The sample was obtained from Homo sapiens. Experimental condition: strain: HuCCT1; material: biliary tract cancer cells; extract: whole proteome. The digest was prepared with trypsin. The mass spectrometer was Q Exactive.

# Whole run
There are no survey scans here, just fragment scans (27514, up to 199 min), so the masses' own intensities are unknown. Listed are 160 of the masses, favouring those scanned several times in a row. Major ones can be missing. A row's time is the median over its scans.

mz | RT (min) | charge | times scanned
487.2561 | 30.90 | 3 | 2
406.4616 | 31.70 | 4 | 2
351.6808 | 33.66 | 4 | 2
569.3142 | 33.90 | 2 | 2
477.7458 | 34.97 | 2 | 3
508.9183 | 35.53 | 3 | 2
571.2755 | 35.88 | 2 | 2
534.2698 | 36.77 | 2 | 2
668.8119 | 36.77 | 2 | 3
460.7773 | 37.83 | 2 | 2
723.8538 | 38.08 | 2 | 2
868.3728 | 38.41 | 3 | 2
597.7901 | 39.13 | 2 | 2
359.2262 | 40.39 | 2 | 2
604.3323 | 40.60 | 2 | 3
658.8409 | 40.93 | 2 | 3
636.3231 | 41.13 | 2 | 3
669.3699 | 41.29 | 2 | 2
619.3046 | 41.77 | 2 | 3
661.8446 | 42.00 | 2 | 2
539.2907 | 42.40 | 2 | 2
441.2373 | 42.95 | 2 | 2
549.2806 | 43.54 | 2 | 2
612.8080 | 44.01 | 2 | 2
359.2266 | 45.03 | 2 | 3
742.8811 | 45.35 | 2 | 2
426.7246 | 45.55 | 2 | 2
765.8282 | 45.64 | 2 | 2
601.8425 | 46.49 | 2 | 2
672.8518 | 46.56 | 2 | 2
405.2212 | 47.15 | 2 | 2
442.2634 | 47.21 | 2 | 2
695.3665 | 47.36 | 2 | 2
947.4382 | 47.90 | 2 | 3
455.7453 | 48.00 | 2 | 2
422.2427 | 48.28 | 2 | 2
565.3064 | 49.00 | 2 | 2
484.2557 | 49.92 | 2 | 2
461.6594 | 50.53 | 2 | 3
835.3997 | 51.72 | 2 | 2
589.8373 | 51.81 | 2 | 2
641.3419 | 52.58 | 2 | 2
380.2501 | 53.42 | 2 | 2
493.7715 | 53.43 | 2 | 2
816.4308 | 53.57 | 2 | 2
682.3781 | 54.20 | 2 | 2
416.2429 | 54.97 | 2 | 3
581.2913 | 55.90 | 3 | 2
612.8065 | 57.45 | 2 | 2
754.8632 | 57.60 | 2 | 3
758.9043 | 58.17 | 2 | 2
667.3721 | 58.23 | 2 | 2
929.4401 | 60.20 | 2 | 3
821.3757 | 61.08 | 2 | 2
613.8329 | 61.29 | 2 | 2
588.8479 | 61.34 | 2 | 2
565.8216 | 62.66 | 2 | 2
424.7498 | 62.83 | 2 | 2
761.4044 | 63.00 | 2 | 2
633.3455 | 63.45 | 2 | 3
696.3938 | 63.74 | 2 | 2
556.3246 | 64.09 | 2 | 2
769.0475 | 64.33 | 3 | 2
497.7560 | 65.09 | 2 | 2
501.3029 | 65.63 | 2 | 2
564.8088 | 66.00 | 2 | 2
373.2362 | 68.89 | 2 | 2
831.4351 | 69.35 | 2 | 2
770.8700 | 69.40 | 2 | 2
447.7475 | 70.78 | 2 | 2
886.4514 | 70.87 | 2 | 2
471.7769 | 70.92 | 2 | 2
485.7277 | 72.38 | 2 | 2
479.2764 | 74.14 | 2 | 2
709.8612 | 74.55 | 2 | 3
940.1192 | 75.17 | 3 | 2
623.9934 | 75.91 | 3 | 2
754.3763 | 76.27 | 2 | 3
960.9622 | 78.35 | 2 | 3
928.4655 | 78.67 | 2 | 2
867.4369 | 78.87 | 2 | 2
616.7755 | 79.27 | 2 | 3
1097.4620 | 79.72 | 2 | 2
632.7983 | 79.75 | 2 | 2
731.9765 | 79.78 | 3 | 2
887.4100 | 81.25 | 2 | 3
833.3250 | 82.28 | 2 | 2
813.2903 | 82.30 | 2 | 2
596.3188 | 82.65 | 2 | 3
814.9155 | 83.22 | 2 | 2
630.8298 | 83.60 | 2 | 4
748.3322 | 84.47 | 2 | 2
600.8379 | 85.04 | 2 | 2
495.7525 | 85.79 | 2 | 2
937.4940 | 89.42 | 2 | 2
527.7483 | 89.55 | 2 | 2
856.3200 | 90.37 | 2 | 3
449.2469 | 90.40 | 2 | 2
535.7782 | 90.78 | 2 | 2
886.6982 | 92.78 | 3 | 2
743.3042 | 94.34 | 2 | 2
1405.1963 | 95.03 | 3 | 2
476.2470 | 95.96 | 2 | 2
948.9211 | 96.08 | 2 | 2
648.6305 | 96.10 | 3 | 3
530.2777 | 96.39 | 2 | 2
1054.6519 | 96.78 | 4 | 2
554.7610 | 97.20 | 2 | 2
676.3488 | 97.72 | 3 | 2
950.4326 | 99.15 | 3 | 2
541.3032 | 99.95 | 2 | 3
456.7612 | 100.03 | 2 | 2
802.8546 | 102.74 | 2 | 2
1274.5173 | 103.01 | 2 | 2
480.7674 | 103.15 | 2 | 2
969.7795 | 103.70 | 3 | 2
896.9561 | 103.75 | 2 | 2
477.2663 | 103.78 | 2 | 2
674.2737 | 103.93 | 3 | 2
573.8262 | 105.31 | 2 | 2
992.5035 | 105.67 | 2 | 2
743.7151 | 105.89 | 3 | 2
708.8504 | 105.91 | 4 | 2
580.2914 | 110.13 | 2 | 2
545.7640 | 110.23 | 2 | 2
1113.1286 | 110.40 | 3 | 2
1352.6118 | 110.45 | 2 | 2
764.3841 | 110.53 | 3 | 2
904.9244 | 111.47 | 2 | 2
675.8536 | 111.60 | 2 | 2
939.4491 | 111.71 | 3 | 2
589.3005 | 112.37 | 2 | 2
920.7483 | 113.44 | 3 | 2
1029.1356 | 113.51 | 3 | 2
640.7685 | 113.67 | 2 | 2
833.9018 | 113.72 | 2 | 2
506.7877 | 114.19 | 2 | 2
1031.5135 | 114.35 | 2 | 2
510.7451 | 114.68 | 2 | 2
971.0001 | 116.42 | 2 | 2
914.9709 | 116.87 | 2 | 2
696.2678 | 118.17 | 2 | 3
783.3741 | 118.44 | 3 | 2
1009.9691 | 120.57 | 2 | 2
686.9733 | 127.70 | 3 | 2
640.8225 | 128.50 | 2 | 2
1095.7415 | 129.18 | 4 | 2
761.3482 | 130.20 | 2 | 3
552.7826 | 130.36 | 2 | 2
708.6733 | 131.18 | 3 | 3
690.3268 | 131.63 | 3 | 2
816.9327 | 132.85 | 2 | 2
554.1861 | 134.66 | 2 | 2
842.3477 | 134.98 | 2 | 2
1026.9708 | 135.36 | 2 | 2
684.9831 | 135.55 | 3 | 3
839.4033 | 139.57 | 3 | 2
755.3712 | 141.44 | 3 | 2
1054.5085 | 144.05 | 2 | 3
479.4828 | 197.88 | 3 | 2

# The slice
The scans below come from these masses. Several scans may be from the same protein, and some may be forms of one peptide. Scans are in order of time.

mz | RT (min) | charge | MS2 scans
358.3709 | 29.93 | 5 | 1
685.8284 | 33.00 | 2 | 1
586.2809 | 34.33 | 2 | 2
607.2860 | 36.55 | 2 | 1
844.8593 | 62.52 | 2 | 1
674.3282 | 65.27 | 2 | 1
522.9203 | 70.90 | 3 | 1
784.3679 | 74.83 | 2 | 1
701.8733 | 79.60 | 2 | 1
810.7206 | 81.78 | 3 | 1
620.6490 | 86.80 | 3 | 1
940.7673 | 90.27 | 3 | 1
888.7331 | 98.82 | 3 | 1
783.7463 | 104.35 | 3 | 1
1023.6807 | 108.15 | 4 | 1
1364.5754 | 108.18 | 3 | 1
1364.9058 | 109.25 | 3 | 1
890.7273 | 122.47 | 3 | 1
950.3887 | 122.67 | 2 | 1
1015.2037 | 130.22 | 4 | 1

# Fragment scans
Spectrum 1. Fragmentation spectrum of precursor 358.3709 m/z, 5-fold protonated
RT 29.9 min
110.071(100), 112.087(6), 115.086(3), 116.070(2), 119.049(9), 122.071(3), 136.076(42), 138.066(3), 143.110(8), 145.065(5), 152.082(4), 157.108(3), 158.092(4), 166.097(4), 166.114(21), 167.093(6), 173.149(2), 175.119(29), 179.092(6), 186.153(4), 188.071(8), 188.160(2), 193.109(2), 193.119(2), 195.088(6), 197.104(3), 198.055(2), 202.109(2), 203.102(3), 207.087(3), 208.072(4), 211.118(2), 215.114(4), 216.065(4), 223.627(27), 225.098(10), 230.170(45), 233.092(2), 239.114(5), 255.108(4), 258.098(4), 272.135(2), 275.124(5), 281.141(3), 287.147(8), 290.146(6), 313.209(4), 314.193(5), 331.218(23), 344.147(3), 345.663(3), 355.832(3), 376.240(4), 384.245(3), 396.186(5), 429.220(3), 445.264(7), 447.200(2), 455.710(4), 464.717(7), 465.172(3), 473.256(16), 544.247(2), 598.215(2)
Possible identities:
1) [TMT6plex]-ENYSHHTQ[Deamidated]DDRR [0.98]
Fragment annotation: [(110.071, "imm H"), (230.170, "intact tag"), (136.076, "imm Y"), (175.119, "y1"), (223.627, "y3++"), (331.218, "y2"), (166.114, "y2++"), (473.256, "b2"), (225.098, "SH internal"), (464.717, "y7++"), (445.264, "a2"), (112.087, "imm R-NH3"), (314.193, "y2-NH3"), (275.124, "HH internal"), (239.114, "HT internal"), (396.186, "y6++"), (215.114, "y3-NH3++"), (158.092, "y1-NH3"), (455.710, "y7-H2O++"), (313.209, "y2-H2O"), (197.104, "SH-CO internal"), (345.663, "y5++"), (281.141, "y4++"), (429.220, "y3-NH3"), (207.087, "SH-H2O internal"), (355.832, "y8+++"), (157.108, "y1-H2O"), (544.247, "y4-NH3"), (272.135, "y4-H2O++"), (211.118, "HT-CO internal")]

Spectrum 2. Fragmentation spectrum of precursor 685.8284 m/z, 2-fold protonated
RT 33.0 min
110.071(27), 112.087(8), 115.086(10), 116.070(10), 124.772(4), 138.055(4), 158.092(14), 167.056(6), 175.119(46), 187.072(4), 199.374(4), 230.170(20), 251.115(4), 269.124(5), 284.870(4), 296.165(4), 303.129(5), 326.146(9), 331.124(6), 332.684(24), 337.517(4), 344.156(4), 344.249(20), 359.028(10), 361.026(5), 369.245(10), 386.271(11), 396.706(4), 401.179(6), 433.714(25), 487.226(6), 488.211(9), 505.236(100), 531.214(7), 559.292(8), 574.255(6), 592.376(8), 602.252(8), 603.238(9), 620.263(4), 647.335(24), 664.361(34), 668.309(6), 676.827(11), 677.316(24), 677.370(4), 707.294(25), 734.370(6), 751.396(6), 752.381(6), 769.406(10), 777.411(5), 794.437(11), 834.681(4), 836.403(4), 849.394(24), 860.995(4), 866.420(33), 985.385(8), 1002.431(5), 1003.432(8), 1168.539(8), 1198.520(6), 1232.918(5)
Possible identities:
1) [TMT6plex]-RYDSN[Deamidated]SGGER [0.99]
Fragment annotation: [(505.236, "y5"), (175.119, "y1"), (664.361, "b3"), (866.420, "b5"), (707.294, "y7"), (433.714, "b5++"), (647.335, "b3-NH3"), (677.316, "precursor-NH3++"), (849.394, "b5-NH3"), (230.170, "intact tag"), (158.092, "y1-NH3"), (386.271, "b1"), (676.827, "precursor-H2O++"), (488.211, "y5-NH3"), (603.238, "y6-NH3"), (112.087, "imm R-NH3"), (985.385, "y9"), (602.252, "y6-H2O"), (331.124, "SGGE internal"), (734.370, "b4-NH3"), (401.179, "y4-NH3"), (751.396, "b4"), (487.226, "y5-H2O"), (620.263, "y6"), (187.072, "GE internal"), (344.156, "y3-NH3")]

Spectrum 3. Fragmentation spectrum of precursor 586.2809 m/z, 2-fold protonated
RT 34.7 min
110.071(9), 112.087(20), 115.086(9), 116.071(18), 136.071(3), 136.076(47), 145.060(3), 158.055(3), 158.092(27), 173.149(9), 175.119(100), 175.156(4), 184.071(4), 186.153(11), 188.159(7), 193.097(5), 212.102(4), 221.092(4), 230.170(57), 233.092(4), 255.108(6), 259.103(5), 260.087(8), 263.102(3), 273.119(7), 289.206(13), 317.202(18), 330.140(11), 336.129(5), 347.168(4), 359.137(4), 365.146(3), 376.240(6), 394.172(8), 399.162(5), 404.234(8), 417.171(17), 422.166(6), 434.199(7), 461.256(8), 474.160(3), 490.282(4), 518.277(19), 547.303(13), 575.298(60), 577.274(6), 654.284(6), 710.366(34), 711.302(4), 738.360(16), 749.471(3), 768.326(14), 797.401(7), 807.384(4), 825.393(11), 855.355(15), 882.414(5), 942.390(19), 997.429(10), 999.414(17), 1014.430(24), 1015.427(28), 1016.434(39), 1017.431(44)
Possible identities:
1) [TMT6plex]-SSGGGYSGDR [0.99]
Fragment annotation: [(175.119, "y1"), (575.298, "b5"), (230.170, "intact tag"), (136.076, "imm Y"), (710.366, "a6"), (158.092, "y1-NH3"), (112.087, "imm R-NH3"), (518.277, "b4"), (317.202, "b1"), (417.171, "y4-NH3"), (738.360, "b6"), (855.355, "y9"), (768.326, "y8"), (547.303, "a5"), (289.206, "a1"), (330.140, "y3-NH3"), (825.393, "b7"), (404.234, "b2"), (260.087, "SGD internal"), (461.256, "b3"), (273.119, "y2-NH3"), (797.401, "a7"), (434.199, "y4"), (577.274, "precursor-H2O++"), (376.240, "a2"), (654.284, "y6"), (259.103, "SGGG internal"), (193.097, "GY-CO internal"), (882.414, "b8"), (807.384, "b7-H2O"), (711.302, "y7"), (347.168, "y3"), (221.092, "GY internal"), (490.282, "a4"), (145.060, "SG internal"), (365.146, "GGYS internal")]

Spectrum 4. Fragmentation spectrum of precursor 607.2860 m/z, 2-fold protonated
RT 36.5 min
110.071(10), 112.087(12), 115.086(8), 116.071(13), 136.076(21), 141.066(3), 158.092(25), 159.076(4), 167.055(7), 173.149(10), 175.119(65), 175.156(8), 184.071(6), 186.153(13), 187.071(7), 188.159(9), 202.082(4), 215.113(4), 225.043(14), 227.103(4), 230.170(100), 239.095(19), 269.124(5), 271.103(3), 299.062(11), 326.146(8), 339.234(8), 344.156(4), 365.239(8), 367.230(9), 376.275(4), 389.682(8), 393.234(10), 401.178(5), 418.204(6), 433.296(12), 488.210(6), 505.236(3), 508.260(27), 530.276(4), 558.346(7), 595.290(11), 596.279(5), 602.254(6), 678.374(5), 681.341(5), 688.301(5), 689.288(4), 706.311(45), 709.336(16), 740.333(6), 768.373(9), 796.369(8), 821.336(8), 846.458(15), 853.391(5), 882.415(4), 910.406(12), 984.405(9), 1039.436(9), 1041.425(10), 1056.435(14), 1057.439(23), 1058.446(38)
Compared with scan 2, this peptide measures about 157.08 Da lighter. Recurring here: scan 2's y1 and y5. Shifted by that mass: that scan's b5 to 709.336 (b4 here).
Possible identities:
1) [TMT6plex]-YDSNSGGER [0.99]
Fragment annotation: [(230.170, "intact tag"), (175.119, "y1"), (706.311, "y7"), (508.260, "b2"), (158.092, "y1-NH3"), (136.076, "imm Y"), (709.336, "b4"), (910.406, "b7"), (112.087, "imm R-NH3"), (595.290, "b3"), (393.234, "b1"), (768.373, "a5"), (796.369, "b5"), (365.239, "a1"), (821.336, "y8"), (602.254, "y6-NH3"), (418.204, "y4"), (184.071, "SGG-H2O internal"), (488.210, "y5-NH3"), (688.301, "y7-H2O"), (681.341, "a4"), (401.178, "y4-NH3"), (853.391, "b6"), (882.415, "a7"), (344.156, "y3-NH3"), (202.082, "SGG internal"), (689.288, "y7-NH3"), (505.236, "y5")]

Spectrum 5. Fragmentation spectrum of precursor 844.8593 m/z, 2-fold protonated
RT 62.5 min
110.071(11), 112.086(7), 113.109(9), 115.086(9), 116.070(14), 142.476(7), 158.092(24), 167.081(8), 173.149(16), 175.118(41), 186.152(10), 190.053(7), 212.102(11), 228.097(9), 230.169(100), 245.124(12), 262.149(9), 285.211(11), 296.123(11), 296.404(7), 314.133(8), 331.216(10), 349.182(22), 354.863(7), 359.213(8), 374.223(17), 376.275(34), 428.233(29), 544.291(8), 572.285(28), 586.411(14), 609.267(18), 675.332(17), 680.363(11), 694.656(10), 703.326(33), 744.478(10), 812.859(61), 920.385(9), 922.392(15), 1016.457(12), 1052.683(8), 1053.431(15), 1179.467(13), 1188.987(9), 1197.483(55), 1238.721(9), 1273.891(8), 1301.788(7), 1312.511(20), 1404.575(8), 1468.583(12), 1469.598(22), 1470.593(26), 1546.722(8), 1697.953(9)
Possible identities:
1) [TMT6plex]-M[Oxidation]DGSMPSEMESSR [0.99]
Fragment annotation: [(230.169, "intact tag"), (812.859, "precursor-CH4SO++"), (1197.483, "y11"), (175.118, "y1"), (703.326, "b5-CH4SO"), (428.233, "b2-CH4SO"), (572.285, "b4-CH4SO"), (158.092, "y1-NH3"), (349.182, "y3"), (1312.511, "y12"), (609.267, "y5"), (922.392, "y8"), (1053.431, "y9"), (1179.467, "y11-H2O"), (245.124, "y2-NH3"), (1016.457, "b8-CH4SO"), (296.123, "PSE-H2O internal"), (262.149, "y2"), (314.133, "PSE internal"), (112.086, "imm R-NH3")]

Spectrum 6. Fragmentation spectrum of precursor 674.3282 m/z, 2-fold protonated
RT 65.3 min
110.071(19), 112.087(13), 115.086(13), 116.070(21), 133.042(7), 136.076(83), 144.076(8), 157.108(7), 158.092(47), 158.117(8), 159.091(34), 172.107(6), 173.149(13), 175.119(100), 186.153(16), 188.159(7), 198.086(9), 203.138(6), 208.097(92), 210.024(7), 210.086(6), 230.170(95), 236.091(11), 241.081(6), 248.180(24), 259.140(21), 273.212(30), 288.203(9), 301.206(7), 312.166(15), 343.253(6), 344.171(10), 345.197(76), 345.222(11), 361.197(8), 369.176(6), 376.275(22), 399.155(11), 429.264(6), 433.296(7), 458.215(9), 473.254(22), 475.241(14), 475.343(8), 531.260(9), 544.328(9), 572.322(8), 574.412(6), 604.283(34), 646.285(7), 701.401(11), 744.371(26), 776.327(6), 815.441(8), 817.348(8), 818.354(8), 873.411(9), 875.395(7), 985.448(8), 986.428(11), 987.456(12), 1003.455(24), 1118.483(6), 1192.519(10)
Possible identities:
1) [TMT6plex]-N[Deamidated]QVGDENWR [0.99]
Fragment annotation: [(175.119, "y1"), (230.170, "intact tag"), (345.197, "b1"), (158.092, "y1-NH3"), (604.283, "y4"), (159.091, "imm W"), (744.371, "b5"), (1003.455, "y8"), (473.254, "b2"), (475.241, "y3"), (112.087, "imm R-NH3"), (987.456, "b7"), (986.428, "y8-NH3"), (344.171, "y2-NH3"), (873.411, "b6"), (458.215, "y3-NH3"), (544.328, "a3"), (985.448, "y8-H2O"), (572.322, "b3"), (361.197, "y2"), (157.108, "y1-H2O"), (875.395, "y7"), (776.327, "y6")]

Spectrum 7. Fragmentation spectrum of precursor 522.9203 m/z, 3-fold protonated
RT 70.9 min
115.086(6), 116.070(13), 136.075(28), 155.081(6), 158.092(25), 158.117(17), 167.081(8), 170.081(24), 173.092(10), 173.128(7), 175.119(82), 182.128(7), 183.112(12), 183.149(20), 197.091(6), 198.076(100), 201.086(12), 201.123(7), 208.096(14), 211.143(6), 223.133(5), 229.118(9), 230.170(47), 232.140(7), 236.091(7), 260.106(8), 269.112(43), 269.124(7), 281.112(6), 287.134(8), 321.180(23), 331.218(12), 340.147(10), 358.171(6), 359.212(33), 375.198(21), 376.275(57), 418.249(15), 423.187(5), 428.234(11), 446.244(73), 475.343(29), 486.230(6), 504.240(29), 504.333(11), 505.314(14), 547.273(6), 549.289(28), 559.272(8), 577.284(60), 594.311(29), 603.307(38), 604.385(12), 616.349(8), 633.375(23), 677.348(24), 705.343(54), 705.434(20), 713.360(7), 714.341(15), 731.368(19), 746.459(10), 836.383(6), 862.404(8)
Possible identities:
1) [TMT6plex]-ESMQMQVEAER [0.99]
Fragment annotation: [(175.119, "y1"), (446.244, "b2"), (577.284, "b3"), (705.343, "b4"), (230.170, "intact tag"), (603.307, "y5"), (359.212, "b1"), (504.240, "y4"), (549.289, "a3"), (158.092, "y1-NH3"), (677.348, "a4"), (375.198, "y3"), (731.368, "y6"), (418.249, "a2"), (714.341, "y6-NH3"), (201.086, "EA internal"), (331.218, "a1"), (428.234, "b2-H2O"), (173.092, "EA-CO internal"), (229.118, "VE internal"), (260.106, "MQ internal"), (559.272, "b3-H2O"), (287.134, "y2-NH3"), (862.404, "y7"), (713.360, "y6-H2O"), (201.123, "VE-CO internal"), (358.171, "y3-NH3"), (486.230, "y4-H2O"), (836.383, "b5")]

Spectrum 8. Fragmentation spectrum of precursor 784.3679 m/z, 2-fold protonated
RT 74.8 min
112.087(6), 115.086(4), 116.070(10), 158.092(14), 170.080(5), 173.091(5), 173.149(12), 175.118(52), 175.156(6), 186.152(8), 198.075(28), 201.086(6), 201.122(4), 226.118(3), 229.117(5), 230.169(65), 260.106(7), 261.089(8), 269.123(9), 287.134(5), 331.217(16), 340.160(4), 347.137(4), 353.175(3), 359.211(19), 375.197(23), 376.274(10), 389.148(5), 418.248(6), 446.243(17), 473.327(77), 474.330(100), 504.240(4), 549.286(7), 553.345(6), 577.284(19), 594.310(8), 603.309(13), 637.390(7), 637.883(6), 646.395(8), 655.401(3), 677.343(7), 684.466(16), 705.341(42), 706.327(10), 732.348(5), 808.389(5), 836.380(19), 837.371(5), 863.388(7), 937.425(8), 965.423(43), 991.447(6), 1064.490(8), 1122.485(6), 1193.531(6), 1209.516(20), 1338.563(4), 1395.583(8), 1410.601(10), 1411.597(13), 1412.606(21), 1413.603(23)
Compared with scan 7, the neutral mass is about 0.98 Da heavier. The peaks in common include scan 7's b2, b3, b4, b5, y1, y3, y4 and y5. Moved by the same mass: scan 7's y6 to 732.348, y7 to 863.388.
Possible identities:
1) [TMT6plex]-ESMQMQ[Deamidated]VEAER [0.99]
Fragment annotation: [(230.169, "intact tag"), (175.118, "y1"), (965.423, "b6"), (705.341, "b4"), (375.197, "y3"), (1209.516, "y10"), (577.284, "b3"), (836.380, "b5"), (359.211, "b1"), (446.243, "b2"), (331.217, "a1"), (158.092, "y1-NH3"), (603.309, "y5"), (937.425, "a6"), (1064.490, "b7"), (863.388, "y7"), (677.343, "a4"), (549.286, "a3"), (418.248, "a2"), (991.447, "y8"), (112.087, "imm R-NH3"), (1122.485, "y9"), (1193.531, "b8"), (389.148, "QMQ[Deamidated] internal"), (287.134, "y2-NH3"), (732.348, "y6"), (808.389, "a5"), (347.137, "SMQ internal"), (504.240, "y4")]

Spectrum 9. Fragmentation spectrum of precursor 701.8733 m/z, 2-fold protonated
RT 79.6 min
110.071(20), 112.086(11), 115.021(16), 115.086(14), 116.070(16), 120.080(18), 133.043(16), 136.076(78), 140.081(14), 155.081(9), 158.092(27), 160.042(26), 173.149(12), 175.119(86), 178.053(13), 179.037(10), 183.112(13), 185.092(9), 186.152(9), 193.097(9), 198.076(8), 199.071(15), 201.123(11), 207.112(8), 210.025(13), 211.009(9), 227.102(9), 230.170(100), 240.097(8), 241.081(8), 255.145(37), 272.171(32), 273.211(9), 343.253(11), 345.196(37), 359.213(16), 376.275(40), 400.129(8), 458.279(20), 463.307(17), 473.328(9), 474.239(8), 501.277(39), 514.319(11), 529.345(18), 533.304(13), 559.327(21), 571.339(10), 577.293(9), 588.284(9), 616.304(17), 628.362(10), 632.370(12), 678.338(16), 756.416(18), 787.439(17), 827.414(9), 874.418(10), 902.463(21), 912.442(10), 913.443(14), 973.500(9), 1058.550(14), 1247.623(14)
Possible identities:
1) [TMT6plex]-N[Deamidated]ITLDDASAPR [0.99]
Fragment annotation: [(230.170, "intact tag"), (175.119, "y1"), (501.277, "y5"), (345.196, "b1"), (255.145, "y2-NH3"), (272.171, "y2"), (158.092, "y1-NH3"), (559.327, "b3"), (902.463, "b6"), (458.279, "b2"), (616.304, "y6"), (787.439, "b5"), (1058.550, "y10"), (112.086, "imm R-NH3"), (973.500, "b7")]

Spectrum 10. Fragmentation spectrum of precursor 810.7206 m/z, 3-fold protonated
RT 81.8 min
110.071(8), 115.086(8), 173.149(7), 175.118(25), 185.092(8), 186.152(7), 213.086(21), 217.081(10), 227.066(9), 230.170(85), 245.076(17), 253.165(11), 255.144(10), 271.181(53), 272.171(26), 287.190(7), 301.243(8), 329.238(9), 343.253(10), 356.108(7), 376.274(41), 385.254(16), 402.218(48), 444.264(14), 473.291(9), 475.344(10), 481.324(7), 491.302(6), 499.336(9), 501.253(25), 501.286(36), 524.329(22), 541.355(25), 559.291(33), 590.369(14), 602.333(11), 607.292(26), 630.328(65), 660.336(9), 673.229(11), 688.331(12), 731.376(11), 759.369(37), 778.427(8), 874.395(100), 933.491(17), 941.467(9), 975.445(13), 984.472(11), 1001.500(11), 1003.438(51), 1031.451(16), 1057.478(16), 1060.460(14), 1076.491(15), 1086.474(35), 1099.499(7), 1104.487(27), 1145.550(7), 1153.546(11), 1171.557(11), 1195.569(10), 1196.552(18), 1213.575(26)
Possible identities:
1) [TMT6plex]-GDVEEDETIPDSEQ[Deamidated]DIRPR [0.95]
Fragment annotation: [(874.395, "b6"), (230.170, "intact tag"), (630.328, "b4"), (271.181, "y4++"), (1003.438, "b7"), (402.218, "b2"), (759.369, "b5"), (501.286, "b3"), (1086.474, "b8-H2O"), (1104.487, "b8"), (607.292, "y10++"), (272.171, "y2"), (1213.575, "y10"), (541.355, "y4"), (501.253, "y8++"), (175.118, "y1"), (524.329, "y4-NH3"), (213.086, "PD internal"), (1196.552, "y10-NH3"), (245.076, "ED internal"), (1076.491, "a8"), (975.445, "a7"), (673.229, "PDSEQ[Deamidated]D internal"), (984.472, "y8-NH3"), (602.333, "a4"), (1001.500, "y8"), (731.376, "a5"), (255.144, "y2-NH3"), (1195.569, "y10-H2O"), (217.081, "SE internal"), (227.066, "ED-H2O internal"), (473.291, "a3"), (185.092, "PD-CO internal"), (287.190, "b1"), (1099.499, "y9-NH3")]

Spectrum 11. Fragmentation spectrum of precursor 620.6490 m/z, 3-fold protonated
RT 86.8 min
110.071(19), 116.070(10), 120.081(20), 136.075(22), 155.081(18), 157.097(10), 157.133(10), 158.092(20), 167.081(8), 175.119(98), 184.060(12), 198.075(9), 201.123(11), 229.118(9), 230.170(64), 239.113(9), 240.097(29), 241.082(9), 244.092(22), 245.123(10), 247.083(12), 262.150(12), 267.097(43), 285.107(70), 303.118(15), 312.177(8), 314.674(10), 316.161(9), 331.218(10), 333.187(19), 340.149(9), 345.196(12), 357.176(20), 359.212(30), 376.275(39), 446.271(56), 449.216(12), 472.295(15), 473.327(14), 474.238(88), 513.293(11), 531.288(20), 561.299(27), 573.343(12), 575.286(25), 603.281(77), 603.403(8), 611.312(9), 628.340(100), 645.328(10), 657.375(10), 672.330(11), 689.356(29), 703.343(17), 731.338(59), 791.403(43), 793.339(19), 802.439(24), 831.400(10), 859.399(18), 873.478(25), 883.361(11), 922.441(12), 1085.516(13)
Possible identities:
1) [TMT6plex]-EDEQQQALQDIASR [0.99]
Fragment annotation: [(175.119, "y1"), (474.238, "b2"), (603.281, "b3"), (230.170, "intact tag"), (731.338, "b4"), (446.271, "y4"), (359.212, "b1"), (689.356, "y6"), (561.299, "y5"), (873.478, "y8"), (575.286, "a3"), (802.439, "y7"), (244.092, "QD internal"), (158.092, "y1-NH3"), (357.176, "LQD internal"), (333.187, "y3"), (859.399, "b5"), (703.343, "a4"), (262.150, "y2"), (201.123, "DI-CO internal"), (672.330, "y6-NH3"), (245.123, "y2-NH3"), (331.218, "a1"), (831.400, "a5"), (316.161, "y3-NH3"), (229.118, "DI internal")]

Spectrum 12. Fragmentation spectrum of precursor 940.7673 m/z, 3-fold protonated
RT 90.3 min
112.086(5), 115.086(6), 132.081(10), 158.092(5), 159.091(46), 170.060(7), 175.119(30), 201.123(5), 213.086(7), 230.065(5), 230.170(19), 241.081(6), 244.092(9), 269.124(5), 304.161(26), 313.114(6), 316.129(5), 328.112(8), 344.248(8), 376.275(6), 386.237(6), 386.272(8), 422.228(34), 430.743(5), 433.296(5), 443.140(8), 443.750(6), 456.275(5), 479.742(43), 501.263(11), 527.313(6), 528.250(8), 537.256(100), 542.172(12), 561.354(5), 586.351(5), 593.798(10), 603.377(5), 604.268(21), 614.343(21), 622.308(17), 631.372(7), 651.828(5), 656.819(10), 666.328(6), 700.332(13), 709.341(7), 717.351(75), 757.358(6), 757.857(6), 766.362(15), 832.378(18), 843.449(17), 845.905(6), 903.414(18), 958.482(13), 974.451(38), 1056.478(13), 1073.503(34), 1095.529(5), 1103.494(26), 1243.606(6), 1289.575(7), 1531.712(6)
Possible identities:
1) [TMT6plex]-RSASPDDDLGSSNWEAADLGNEER [0.99]
Fragment annotation: [(537.256, "b8++"), (717.351, "y6"), (159.091, "imm W"), (479.742, "b7++"), (974.451, "y9"), (422.228, "b6++"), (1073.503, "b8"), (175.119, "y1"), (304.161, "y2"), (1103.494, "y10"), (604.268, "y5"), (614.343, "b4-NH3"), (230.170, "intact tag"), (903.414, "y8"), (832.378, "y7"), (622.308, "b10++"), (843.449, "b6"), (766.362, "b13++"), (958.482, "b7"), (1056.478, "b8-NH3"), (656.819, "b11-H2O++"), (593.798, "b9++"), (244.092, "NE internal"), (528.250, "b8-H2O++"), (328.112, "PDD internal"), (386.272, "b1"), (443.140, "PDDD internal"), (631.372, "b4"), (213.086, "PD internal"), (1289.575, "y11"), (709.341, "b12++"), (527.313, "b3-NH3"), (757.857, "b13-H2O++ isotope"), (1531.712, "b13"), (757.358, "b13-H2O++"), (1243.606, "b10"), (112.086, "imm R-NH3"), (603.377, "a4"), (158.092, "y1-NH3"), (316.129, "WE internal"), (456.275, "b2-NH3")]

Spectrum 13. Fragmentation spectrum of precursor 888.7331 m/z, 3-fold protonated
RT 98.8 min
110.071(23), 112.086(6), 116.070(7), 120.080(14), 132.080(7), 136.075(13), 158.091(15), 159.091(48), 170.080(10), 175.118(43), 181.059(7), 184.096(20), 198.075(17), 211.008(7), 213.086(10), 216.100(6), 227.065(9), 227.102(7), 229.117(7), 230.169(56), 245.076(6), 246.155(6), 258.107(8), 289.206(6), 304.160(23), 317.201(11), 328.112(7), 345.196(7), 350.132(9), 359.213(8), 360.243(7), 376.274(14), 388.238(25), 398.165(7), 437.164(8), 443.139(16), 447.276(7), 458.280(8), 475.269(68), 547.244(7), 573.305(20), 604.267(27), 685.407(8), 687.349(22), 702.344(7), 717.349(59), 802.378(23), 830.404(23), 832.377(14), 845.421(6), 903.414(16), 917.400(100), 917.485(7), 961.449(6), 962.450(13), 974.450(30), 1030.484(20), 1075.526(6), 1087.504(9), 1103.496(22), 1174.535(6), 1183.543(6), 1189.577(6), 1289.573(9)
Against scan 12, the neutral mass is about 156.10 Da lighter. The peaks in common include scan 12's y2, y5, y6, y7, y8, y9, y10 and y11. Moved by the same mass: scan 12's b4 to 475.269 (b3 here), b6 to 687.349 (b5 here), b7 to 802.378 (b6 here), b8 to 917.400 (b7 here), b10 to 1087.504 (b9 here).
Possible identities:
1) [TMT6plex]-SASPDDDLGSSNWEAADLGNEER [0.99]
Fragment annotation: [(917.400, "b7"), (475.269, "b3"), (717.349, "y6"), (230.169, "intact tag"), (159.091, "imm W"), (175.118, "y1"), (974.450, "y9"), (604.267, "y5"), (388.238, "b2"), (802.378, "b6"), (304.160, "y2"), (1103.496, "y10"), (687.349, "b5"), (1030.484, "b8"), (443.139, "PDDD internal"), (903.414, "y8"), (158.091, "y1-NH3"), (832.377, "y7"), (317.201, "b1"), (213.086, "PD internal"), (1087.504, "b9"), (1289.573, "y11"), (258.107, "AAD internal"), (447.276, "a3"), (547.244, "y4"), (229.117, "DL internal"), (328.112, "PDD internal"), (360.243, "a2"), (112.086, "imm R-NH3"), (1174.535, "b10"), (289.206, "a1")]

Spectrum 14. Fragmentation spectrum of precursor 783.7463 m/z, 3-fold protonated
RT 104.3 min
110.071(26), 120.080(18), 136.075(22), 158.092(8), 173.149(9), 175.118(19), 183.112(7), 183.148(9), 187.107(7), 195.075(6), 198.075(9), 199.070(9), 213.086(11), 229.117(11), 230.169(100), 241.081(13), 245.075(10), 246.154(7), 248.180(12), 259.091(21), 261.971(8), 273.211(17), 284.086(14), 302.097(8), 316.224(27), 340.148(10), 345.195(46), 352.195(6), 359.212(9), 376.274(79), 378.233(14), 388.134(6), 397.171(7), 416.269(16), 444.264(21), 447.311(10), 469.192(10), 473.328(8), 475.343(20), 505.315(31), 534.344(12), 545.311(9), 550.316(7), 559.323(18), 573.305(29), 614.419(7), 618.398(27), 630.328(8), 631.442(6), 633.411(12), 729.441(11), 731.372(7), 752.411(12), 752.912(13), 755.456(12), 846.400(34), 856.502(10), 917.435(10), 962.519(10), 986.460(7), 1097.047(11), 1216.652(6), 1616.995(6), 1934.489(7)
Possible identities:
1) [TMT6plex]-DVQ[Deamidated]GTDASLDEELDRVK[TMT6plex] [0.99]
Fragment annotation: [(230.169, "intact tag"), (376.274, "y1"), (345.195, "b1"), (846.400, "b6"), (573.305, "b3"), (316.224, "y3++"), (444.264, "b2"), (475.343, "y2"), (559.323, "y7++"), (416.269, "a2"), (752.912, "y11++ isotope"), (752.411, "y11++"), (729.441, "y4-NH3"), (917.435, "b7"), (545.311, "a3"), (630.328, "b4"), (731.372, "b5"), (986.460, "b8-H2O"), (550.316, "y7-H2O++"), (614.419, "y3-NH3"), (631.442, "y3")]

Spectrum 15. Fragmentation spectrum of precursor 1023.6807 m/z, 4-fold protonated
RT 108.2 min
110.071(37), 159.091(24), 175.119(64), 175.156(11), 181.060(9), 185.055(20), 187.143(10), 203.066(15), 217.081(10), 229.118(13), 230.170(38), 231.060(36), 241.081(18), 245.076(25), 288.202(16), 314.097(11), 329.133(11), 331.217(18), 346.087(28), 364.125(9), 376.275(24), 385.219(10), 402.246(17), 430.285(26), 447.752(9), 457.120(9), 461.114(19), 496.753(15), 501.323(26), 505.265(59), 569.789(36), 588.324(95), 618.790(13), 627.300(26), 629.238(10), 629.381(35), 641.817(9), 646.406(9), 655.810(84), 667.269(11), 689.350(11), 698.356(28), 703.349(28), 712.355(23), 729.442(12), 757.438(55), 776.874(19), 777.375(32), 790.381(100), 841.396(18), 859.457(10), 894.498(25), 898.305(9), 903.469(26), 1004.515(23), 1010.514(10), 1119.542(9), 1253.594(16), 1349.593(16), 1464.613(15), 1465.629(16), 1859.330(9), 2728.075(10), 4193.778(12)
Possible identities:
1) [TMT6plex]-TVAQQHDEDGIEEEDDDDDEIDDDDTISDWNLR [0.99]
Fragment annotation: [(790.381, "y6"), (588.324, "y4"), (655.810, "b10++"), (175.119, "y1"), (505.265, "b7++"), (757.438, "b5"), (230.170, "intact tag"), (110.071, "imm H"), (569.789, "b8++"), (231.060, "DD internal"), (629.381, "b4"), (777.375, "b12++ isotope"), (703.349, "y5"), (346.087, "DDD internal"), (430.285, "b2"), (627.300, "b9++"), (501.323, "b3"), (903.469, "y7"), (894.498, "b6"), (245.076, "DE internal"), (159.091, "imm W"), (1004.515, "y8"), (712.355, "b11++"), (185.055, "SD-H2O internal"), (776.874, "b12++"), (461.114, "DDDD internal"), (331.217, "b1"), (841.396, "b13++"), (402.246, "y3"), (1465.629, "y12 isotope"), (1349.593, "y11"), (288.202, "y2"), (1253.594, "b9"), (203.066, "SD internal"), (496.753, "b7-NH3++"), (1464.613, "y12"), (618.790, "b9-NH3++"), (229.118, "ID internal"), (729.442, "a5"), (217.081, "DT internal"), (385.219, "y3-NH3"), (447.752, "b6++"), (1119.542, "y9")]

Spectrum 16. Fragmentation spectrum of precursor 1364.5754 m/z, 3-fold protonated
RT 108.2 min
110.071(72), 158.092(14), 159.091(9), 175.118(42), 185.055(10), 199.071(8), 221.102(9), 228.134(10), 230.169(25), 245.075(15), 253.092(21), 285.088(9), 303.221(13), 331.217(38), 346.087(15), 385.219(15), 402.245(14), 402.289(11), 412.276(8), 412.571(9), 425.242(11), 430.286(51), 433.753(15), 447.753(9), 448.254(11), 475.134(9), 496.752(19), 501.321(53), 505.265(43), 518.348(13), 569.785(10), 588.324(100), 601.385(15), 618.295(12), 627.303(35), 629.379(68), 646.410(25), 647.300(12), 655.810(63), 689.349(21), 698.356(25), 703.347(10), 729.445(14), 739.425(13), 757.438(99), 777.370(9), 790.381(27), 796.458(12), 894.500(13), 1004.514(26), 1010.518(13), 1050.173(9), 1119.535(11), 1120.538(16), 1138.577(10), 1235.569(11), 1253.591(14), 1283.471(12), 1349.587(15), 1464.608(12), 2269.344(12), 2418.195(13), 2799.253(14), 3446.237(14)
Same neutral mass as scan 15, at another charge and at about the same time. Shared peaks include scan 15's y3, y4, y5, y6, y8, y9, y11 and y12.
Possible identities:
1) [TMT6plex]-TVAQQHDEDGIEEEDDDDDEIDDDDTISDWNLR [0.99]
Fragment annotation: [(588.324, "y4"), (757.438, "b5"), (110.071, "imm H"), (629.379, "b4"), (655.810, "b10++"), (501.321, "b3"), (430.286, "b2"), (505.265, "b7++"), (175.118, "y1"), (331.217, "b1"), (627.303, "b9++"), (790.381, "y6"), (1004.514, "y8"), (230.169, "intact tag"), (253.092, "HD internal"), (496.752, "b7-NH3++"), (346.087, "DDD internal"), (385.219, "y3-NH3"), (601.385, "a4"), (245.075, "DE internal"), (1349.587, "y11"), (158.092, "y1-NH3"), (1253.591, "b9"), (729.445, "a5"), (402.245, "y3"), (894.500, "b6"), (739.425, "b5-H2O"), (303.221, "a1"), (1464.608, "y12"), (618.295, "b9-H2O++"), (647.300, "b10-NH3++"), (1235.569, "b9-H2O"), (1119.535, "y9"), (402.289, "a2"), (703.347, "y5"), (228.134, "NL internal"), (569.785, "b8++"), (447.753, "b6++"), (159.091, "imm W"), (412.276, "b2-H2O")]

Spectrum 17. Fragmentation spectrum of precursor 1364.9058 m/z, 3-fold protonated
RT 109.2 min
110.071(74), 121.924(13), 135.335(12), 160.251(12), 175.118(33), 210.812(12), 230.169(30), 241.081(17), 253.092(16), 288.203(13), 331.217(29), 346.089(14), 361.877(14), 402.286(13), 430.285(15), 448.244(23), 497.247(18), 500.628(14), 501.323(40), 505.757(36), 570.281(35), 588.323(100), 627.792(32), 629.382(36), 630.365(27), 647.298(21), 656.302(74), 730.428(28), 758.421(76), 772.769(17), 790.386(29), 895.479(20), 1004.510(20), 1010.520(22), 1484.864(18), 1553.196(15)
Possible identities:
1) [TMT6plex]-TVAQ[Deamidated]QHDEDGIEEEDDDDDEIDDDDTISDWNLR [0.45]
2) [TMT6plex]-TVAQQ[Deamidated]HDEDGIEEEDDDDDEIDDDDTISDWNLR [0.45]
These differ only in where the modification sits.
Fragment annotation, assuming the first: [(588.323, "y4"), (758.421, "b5"), (656.302, "b10++"), (110.071, "imm H"), (501.323, "b3"), (505.757, "b7++"), (570.281, "b8++"), (175.118, "y1"), (627.792, "b9++"), (230.169, "intact tag"), (331.217, "b1"), (790.386, "y6"), (730.428, "a5"), (630.365, "b4"), (448.244, "b6++"), (647.298, "b10-H2O++"), (895.479, "b6"), (1004.510, "y8"), (497.247, "b7-NH3++"), (253.092, "HD internal"), (430.285, "b2"), (346.089, "DDD internal"), (288.203, "y2"), (402.286, "a2")]

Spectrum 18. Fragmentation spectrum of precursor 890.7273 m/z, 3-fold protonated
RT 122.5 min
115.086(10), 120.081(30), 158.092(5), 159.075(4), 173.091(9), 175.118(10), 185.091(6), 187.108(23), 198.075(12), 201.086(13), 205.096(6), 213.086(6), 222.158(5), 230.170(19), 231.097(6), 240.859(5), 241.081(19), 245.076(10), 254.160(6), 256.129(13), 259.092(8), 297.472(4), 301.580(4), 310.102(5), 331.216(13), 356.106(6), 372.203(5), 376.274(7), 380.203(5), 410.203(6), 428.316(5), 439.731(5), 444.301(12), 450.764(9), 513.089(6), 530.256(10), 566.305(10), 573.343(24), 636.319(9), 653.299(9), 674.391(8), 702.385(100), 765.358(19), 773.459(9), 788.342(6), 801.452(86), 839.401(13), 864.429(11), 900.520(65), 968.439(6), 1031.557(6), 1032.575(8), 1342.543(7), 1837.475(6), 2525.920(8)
Possible identities:
1) [TMT6plex]-TLEEVVMAEEEDEGTDRPGS[Phospho]PA [0.98]
Fragment annotation: [(702.385, "b4"), (801.452, "b5"), (900.520, "b6"), (573.343, "b3"), (187.108, "y2"), (241.081, "EE-H2O internal"), (230.170, "intact tag"), (201.086, "AE internal"), (839.401, "y9-H3PO4"), (256.129, "y3-H3PO4"), (331.216, "b1"), (444.301, "b2"), (245.076, "ED internal"), (566.305, "y6-H3PO4"), (773.459, "a5"), (173.091, "AE-CO internal"), (259.092, "EE internal"), (674.391, "a4"), (968.439, "y10-H3PO4"), (254.160, "RP internal"), (410.203, "y5-H3PO4"), (1031.557, "b7"), (231.097, "EE-CO internal"), (159.075, "GT internal")]

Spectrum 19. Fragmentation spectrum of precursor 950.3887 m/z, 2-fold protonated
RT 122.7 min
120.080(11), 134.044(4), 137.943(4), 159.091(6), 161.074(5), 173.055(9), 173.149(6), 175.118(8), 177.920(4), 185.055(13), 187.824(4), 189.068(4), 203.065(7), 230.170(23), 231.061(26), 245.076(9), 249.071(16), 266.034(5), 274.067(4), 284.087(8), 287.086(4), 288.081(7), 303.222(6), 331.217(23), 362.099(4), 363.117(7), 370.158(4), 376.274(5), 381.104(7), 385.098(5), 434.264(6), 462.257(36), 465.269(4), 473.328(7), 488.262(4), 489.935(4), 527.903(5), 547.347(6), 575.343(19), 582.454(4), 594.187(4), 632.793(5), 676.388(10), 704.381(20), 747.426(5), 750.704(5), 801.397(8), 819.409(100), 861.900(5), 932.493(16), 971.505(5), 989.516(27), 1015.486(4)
Possible identities:
1) [TMT6plex]-TMLEDLGMDDEGDDD [0.99]
Fragment annotation: [(819.409, "b5"), (462.257, "b2"), (989.516, "b7"), (231.061, "y2-H2O"), (331.217, "b1"), (230.170, "intact tag"), (704.381, "b4"), (575.343, "b3"), (249.071, "y2"), (932.493, "b6"), (676.388, "a4"), (245.076, "ED internal"), (173.055, "GD internal"), (801.397, "b5-H2O"), (288.081, "GDD internal"), (547.347, "a3"), (303.222, "a1"), (434.264, "a2"), (161.074, "GM-CO internal"), (971.505, "b7-H2O"), (362.099, "MDD internal"), (134.044, "y1"), (189.068, "GM internal")]

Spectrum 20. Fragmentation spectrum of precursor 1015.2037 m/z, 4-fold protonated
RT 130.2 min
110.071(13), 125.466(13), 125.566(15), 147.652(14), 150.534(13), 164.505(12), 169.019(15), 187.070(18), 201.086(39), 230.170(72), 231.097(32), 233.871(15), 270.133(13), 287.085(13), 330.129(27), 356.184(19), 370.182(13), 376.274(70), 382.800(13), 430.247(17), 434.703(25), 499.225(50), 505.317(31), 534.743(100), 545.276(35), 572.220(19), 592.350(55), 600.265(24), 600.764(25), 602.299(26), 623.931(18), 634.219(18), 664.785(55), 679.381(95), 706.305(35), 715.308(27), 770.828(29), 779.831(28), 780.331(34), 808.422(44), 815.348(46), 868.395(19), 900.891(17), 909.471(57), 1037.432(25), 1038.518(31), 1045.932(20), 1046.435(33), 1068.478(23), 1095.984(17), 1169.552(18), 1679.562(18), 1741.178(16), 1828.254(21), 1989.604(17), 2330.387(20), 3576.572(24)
Possible identities:
1) [TMT6plex]-AEDGHEEAMETEASTSGEVAEVAEEAMETESSEK[TMT6plex] [0.99]
Fragment annotation: [(534.743, "b8++"), (679.381, "y4"), (230.170, "intact tag"), (376.274, "y1"), (909.471, "y6"), (592.350, "y3"), (664.785, "b10++"), (499.225, "b7++"), (815.348, "b13++"), (808.422, "y5"), (201.086, "EA internal"), (545.276, "b3"), (706.305, "b11-H2O++"), (780.331, "b12++ isotope"), (1046.435, "b18++ isotope"), (231.097, "ET internal"), (1038.518, "y7"), (505.317, "y2"), (770.828, "b12-H2O++"), (779.831, "b12++"), (330.129, "EEA internal"), (715.308, "b11++"), (602.299, "b4"), (434.703, "b6++"), (600.764, "b9++ isotope"), (600.265, "b9++"), (1068.478, "b8"), (1045.932, "b18++"), (868.395, "b6"), (187.070, "GE internal"), (1169.552, "y8"), (430.247, "b2"), (370.182, "b5++"), (110.071, "imm H")]

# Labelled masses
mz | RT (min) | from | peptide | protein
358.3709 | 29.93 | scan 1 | [TMT6plex]-ENYSHHTQ[Deamidated]DDRR | TAF15
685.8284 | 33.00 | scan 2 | [TMT6plex]-RYDSN[Deamidated]SGGER | PSMC1
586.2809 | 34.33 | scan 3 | [TMT6plex]-SSGGGYSGDR | TAF15
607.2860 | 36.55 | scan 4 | [TMT6plex]-YDSNSGGER | PSMC1
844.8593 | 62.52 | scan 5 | [TMT6plex]-M[Oxidation]DGSMPSEMESSR | MIA2 (or a close relative)
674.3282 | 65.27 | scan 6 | [TMT6plex]-N[Deamidated]QVGDENWR | TNPO1
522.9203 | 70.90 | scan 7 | [TMT6plex]-ESMQMQVEAER | STOML2
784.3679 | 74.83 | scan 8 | [TMT6plex]-ESMQMQ[Deamidated]VEAER | STOML2
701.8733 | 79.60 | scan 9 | [TMT6plex]-N[Deamidated]ITLDDASAPR | CSDE1
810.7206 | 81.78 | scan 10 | [TMT6plex]-GDVEEDETIPDSEQ[Deamidated]DIRPR | TNPO1
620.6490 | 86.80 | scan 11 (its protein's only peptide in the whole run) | [TMT6plex]-EDEQQQALQDIASR | LIG3 (rests on one peptide)
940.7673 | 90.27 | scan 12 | [TMT6plex]-RSASPDDDLGSSNWEAADLGNEER | SMAP
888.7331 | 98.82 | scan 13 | [TMT6plex]-SASPDDDLGSSNWEAADLGNEER | SMAP
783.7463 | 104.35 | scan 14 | [TMT6plex]-DVQ[Deamidated]GTDASLDEELDRVK[TMT6plex] | STOML2
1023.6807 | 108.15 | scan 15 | [TMT6plex]-TVAQQHDEDGIEEEDDDDDEIDDDDTISDWNLR | TNPO1
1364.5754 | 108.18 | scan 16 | [TMT6plex]-TVAQQHDEDGIEEEDDDDDEIDDDDTISDWNLR | TNPO1
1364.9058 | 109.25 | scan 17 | [TMT6plex]-TVAQ[Deamidated]QHDEDGIEEEDDDDDEIDDDDTISDWNLR (site uncertain) | TNPO1
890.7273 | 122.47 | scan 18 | [TMT6plex]-TLEEVVMAEEEDEGTDRPGS[Phospho]PA | SAC3D1
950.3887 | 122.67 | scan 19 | [TMT6plex]-TMLEDLGMDDEGDDD | SKP1
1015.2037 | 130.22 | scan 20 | [TMT6plex]-AEDGHEEAMETEASTSGEVAEVAEEAMETESSEK[TMT6plex] | RNF213

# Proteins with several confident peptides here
- Scans 1 and 3: 2 peptides of TATA-binding protein-associated factor 2N (TAF15, Q92804). These scans cover residues 154-165 and 432-441 of its 592 residues.
- Scans 2 and 4: 2 peptides of 26S proteasome regulatory subunit 4 (PSMC1, P62191). These scans cover residues 294-303 of its 440 residues.
- Scans 6, 10, 15, 16 and 17: 3 peptides of Transportin-1 (TNPO1, Q92973). These scans cover residues 328-346, 352-384 and 870-878 of its 898 residues.
- Scans 7, 8 and 14: 2 peptides of Stomatin-like protein 2, mitochondrial (STOML2, Q9UJZ1). These scans cover residues 188-198 and 338-354 of its 356 residues.
- Scans 12 and 13: 2 peptides of Small acidic protein (SMAP, O00193). These scans cover residues 14-37 of its 183 residues.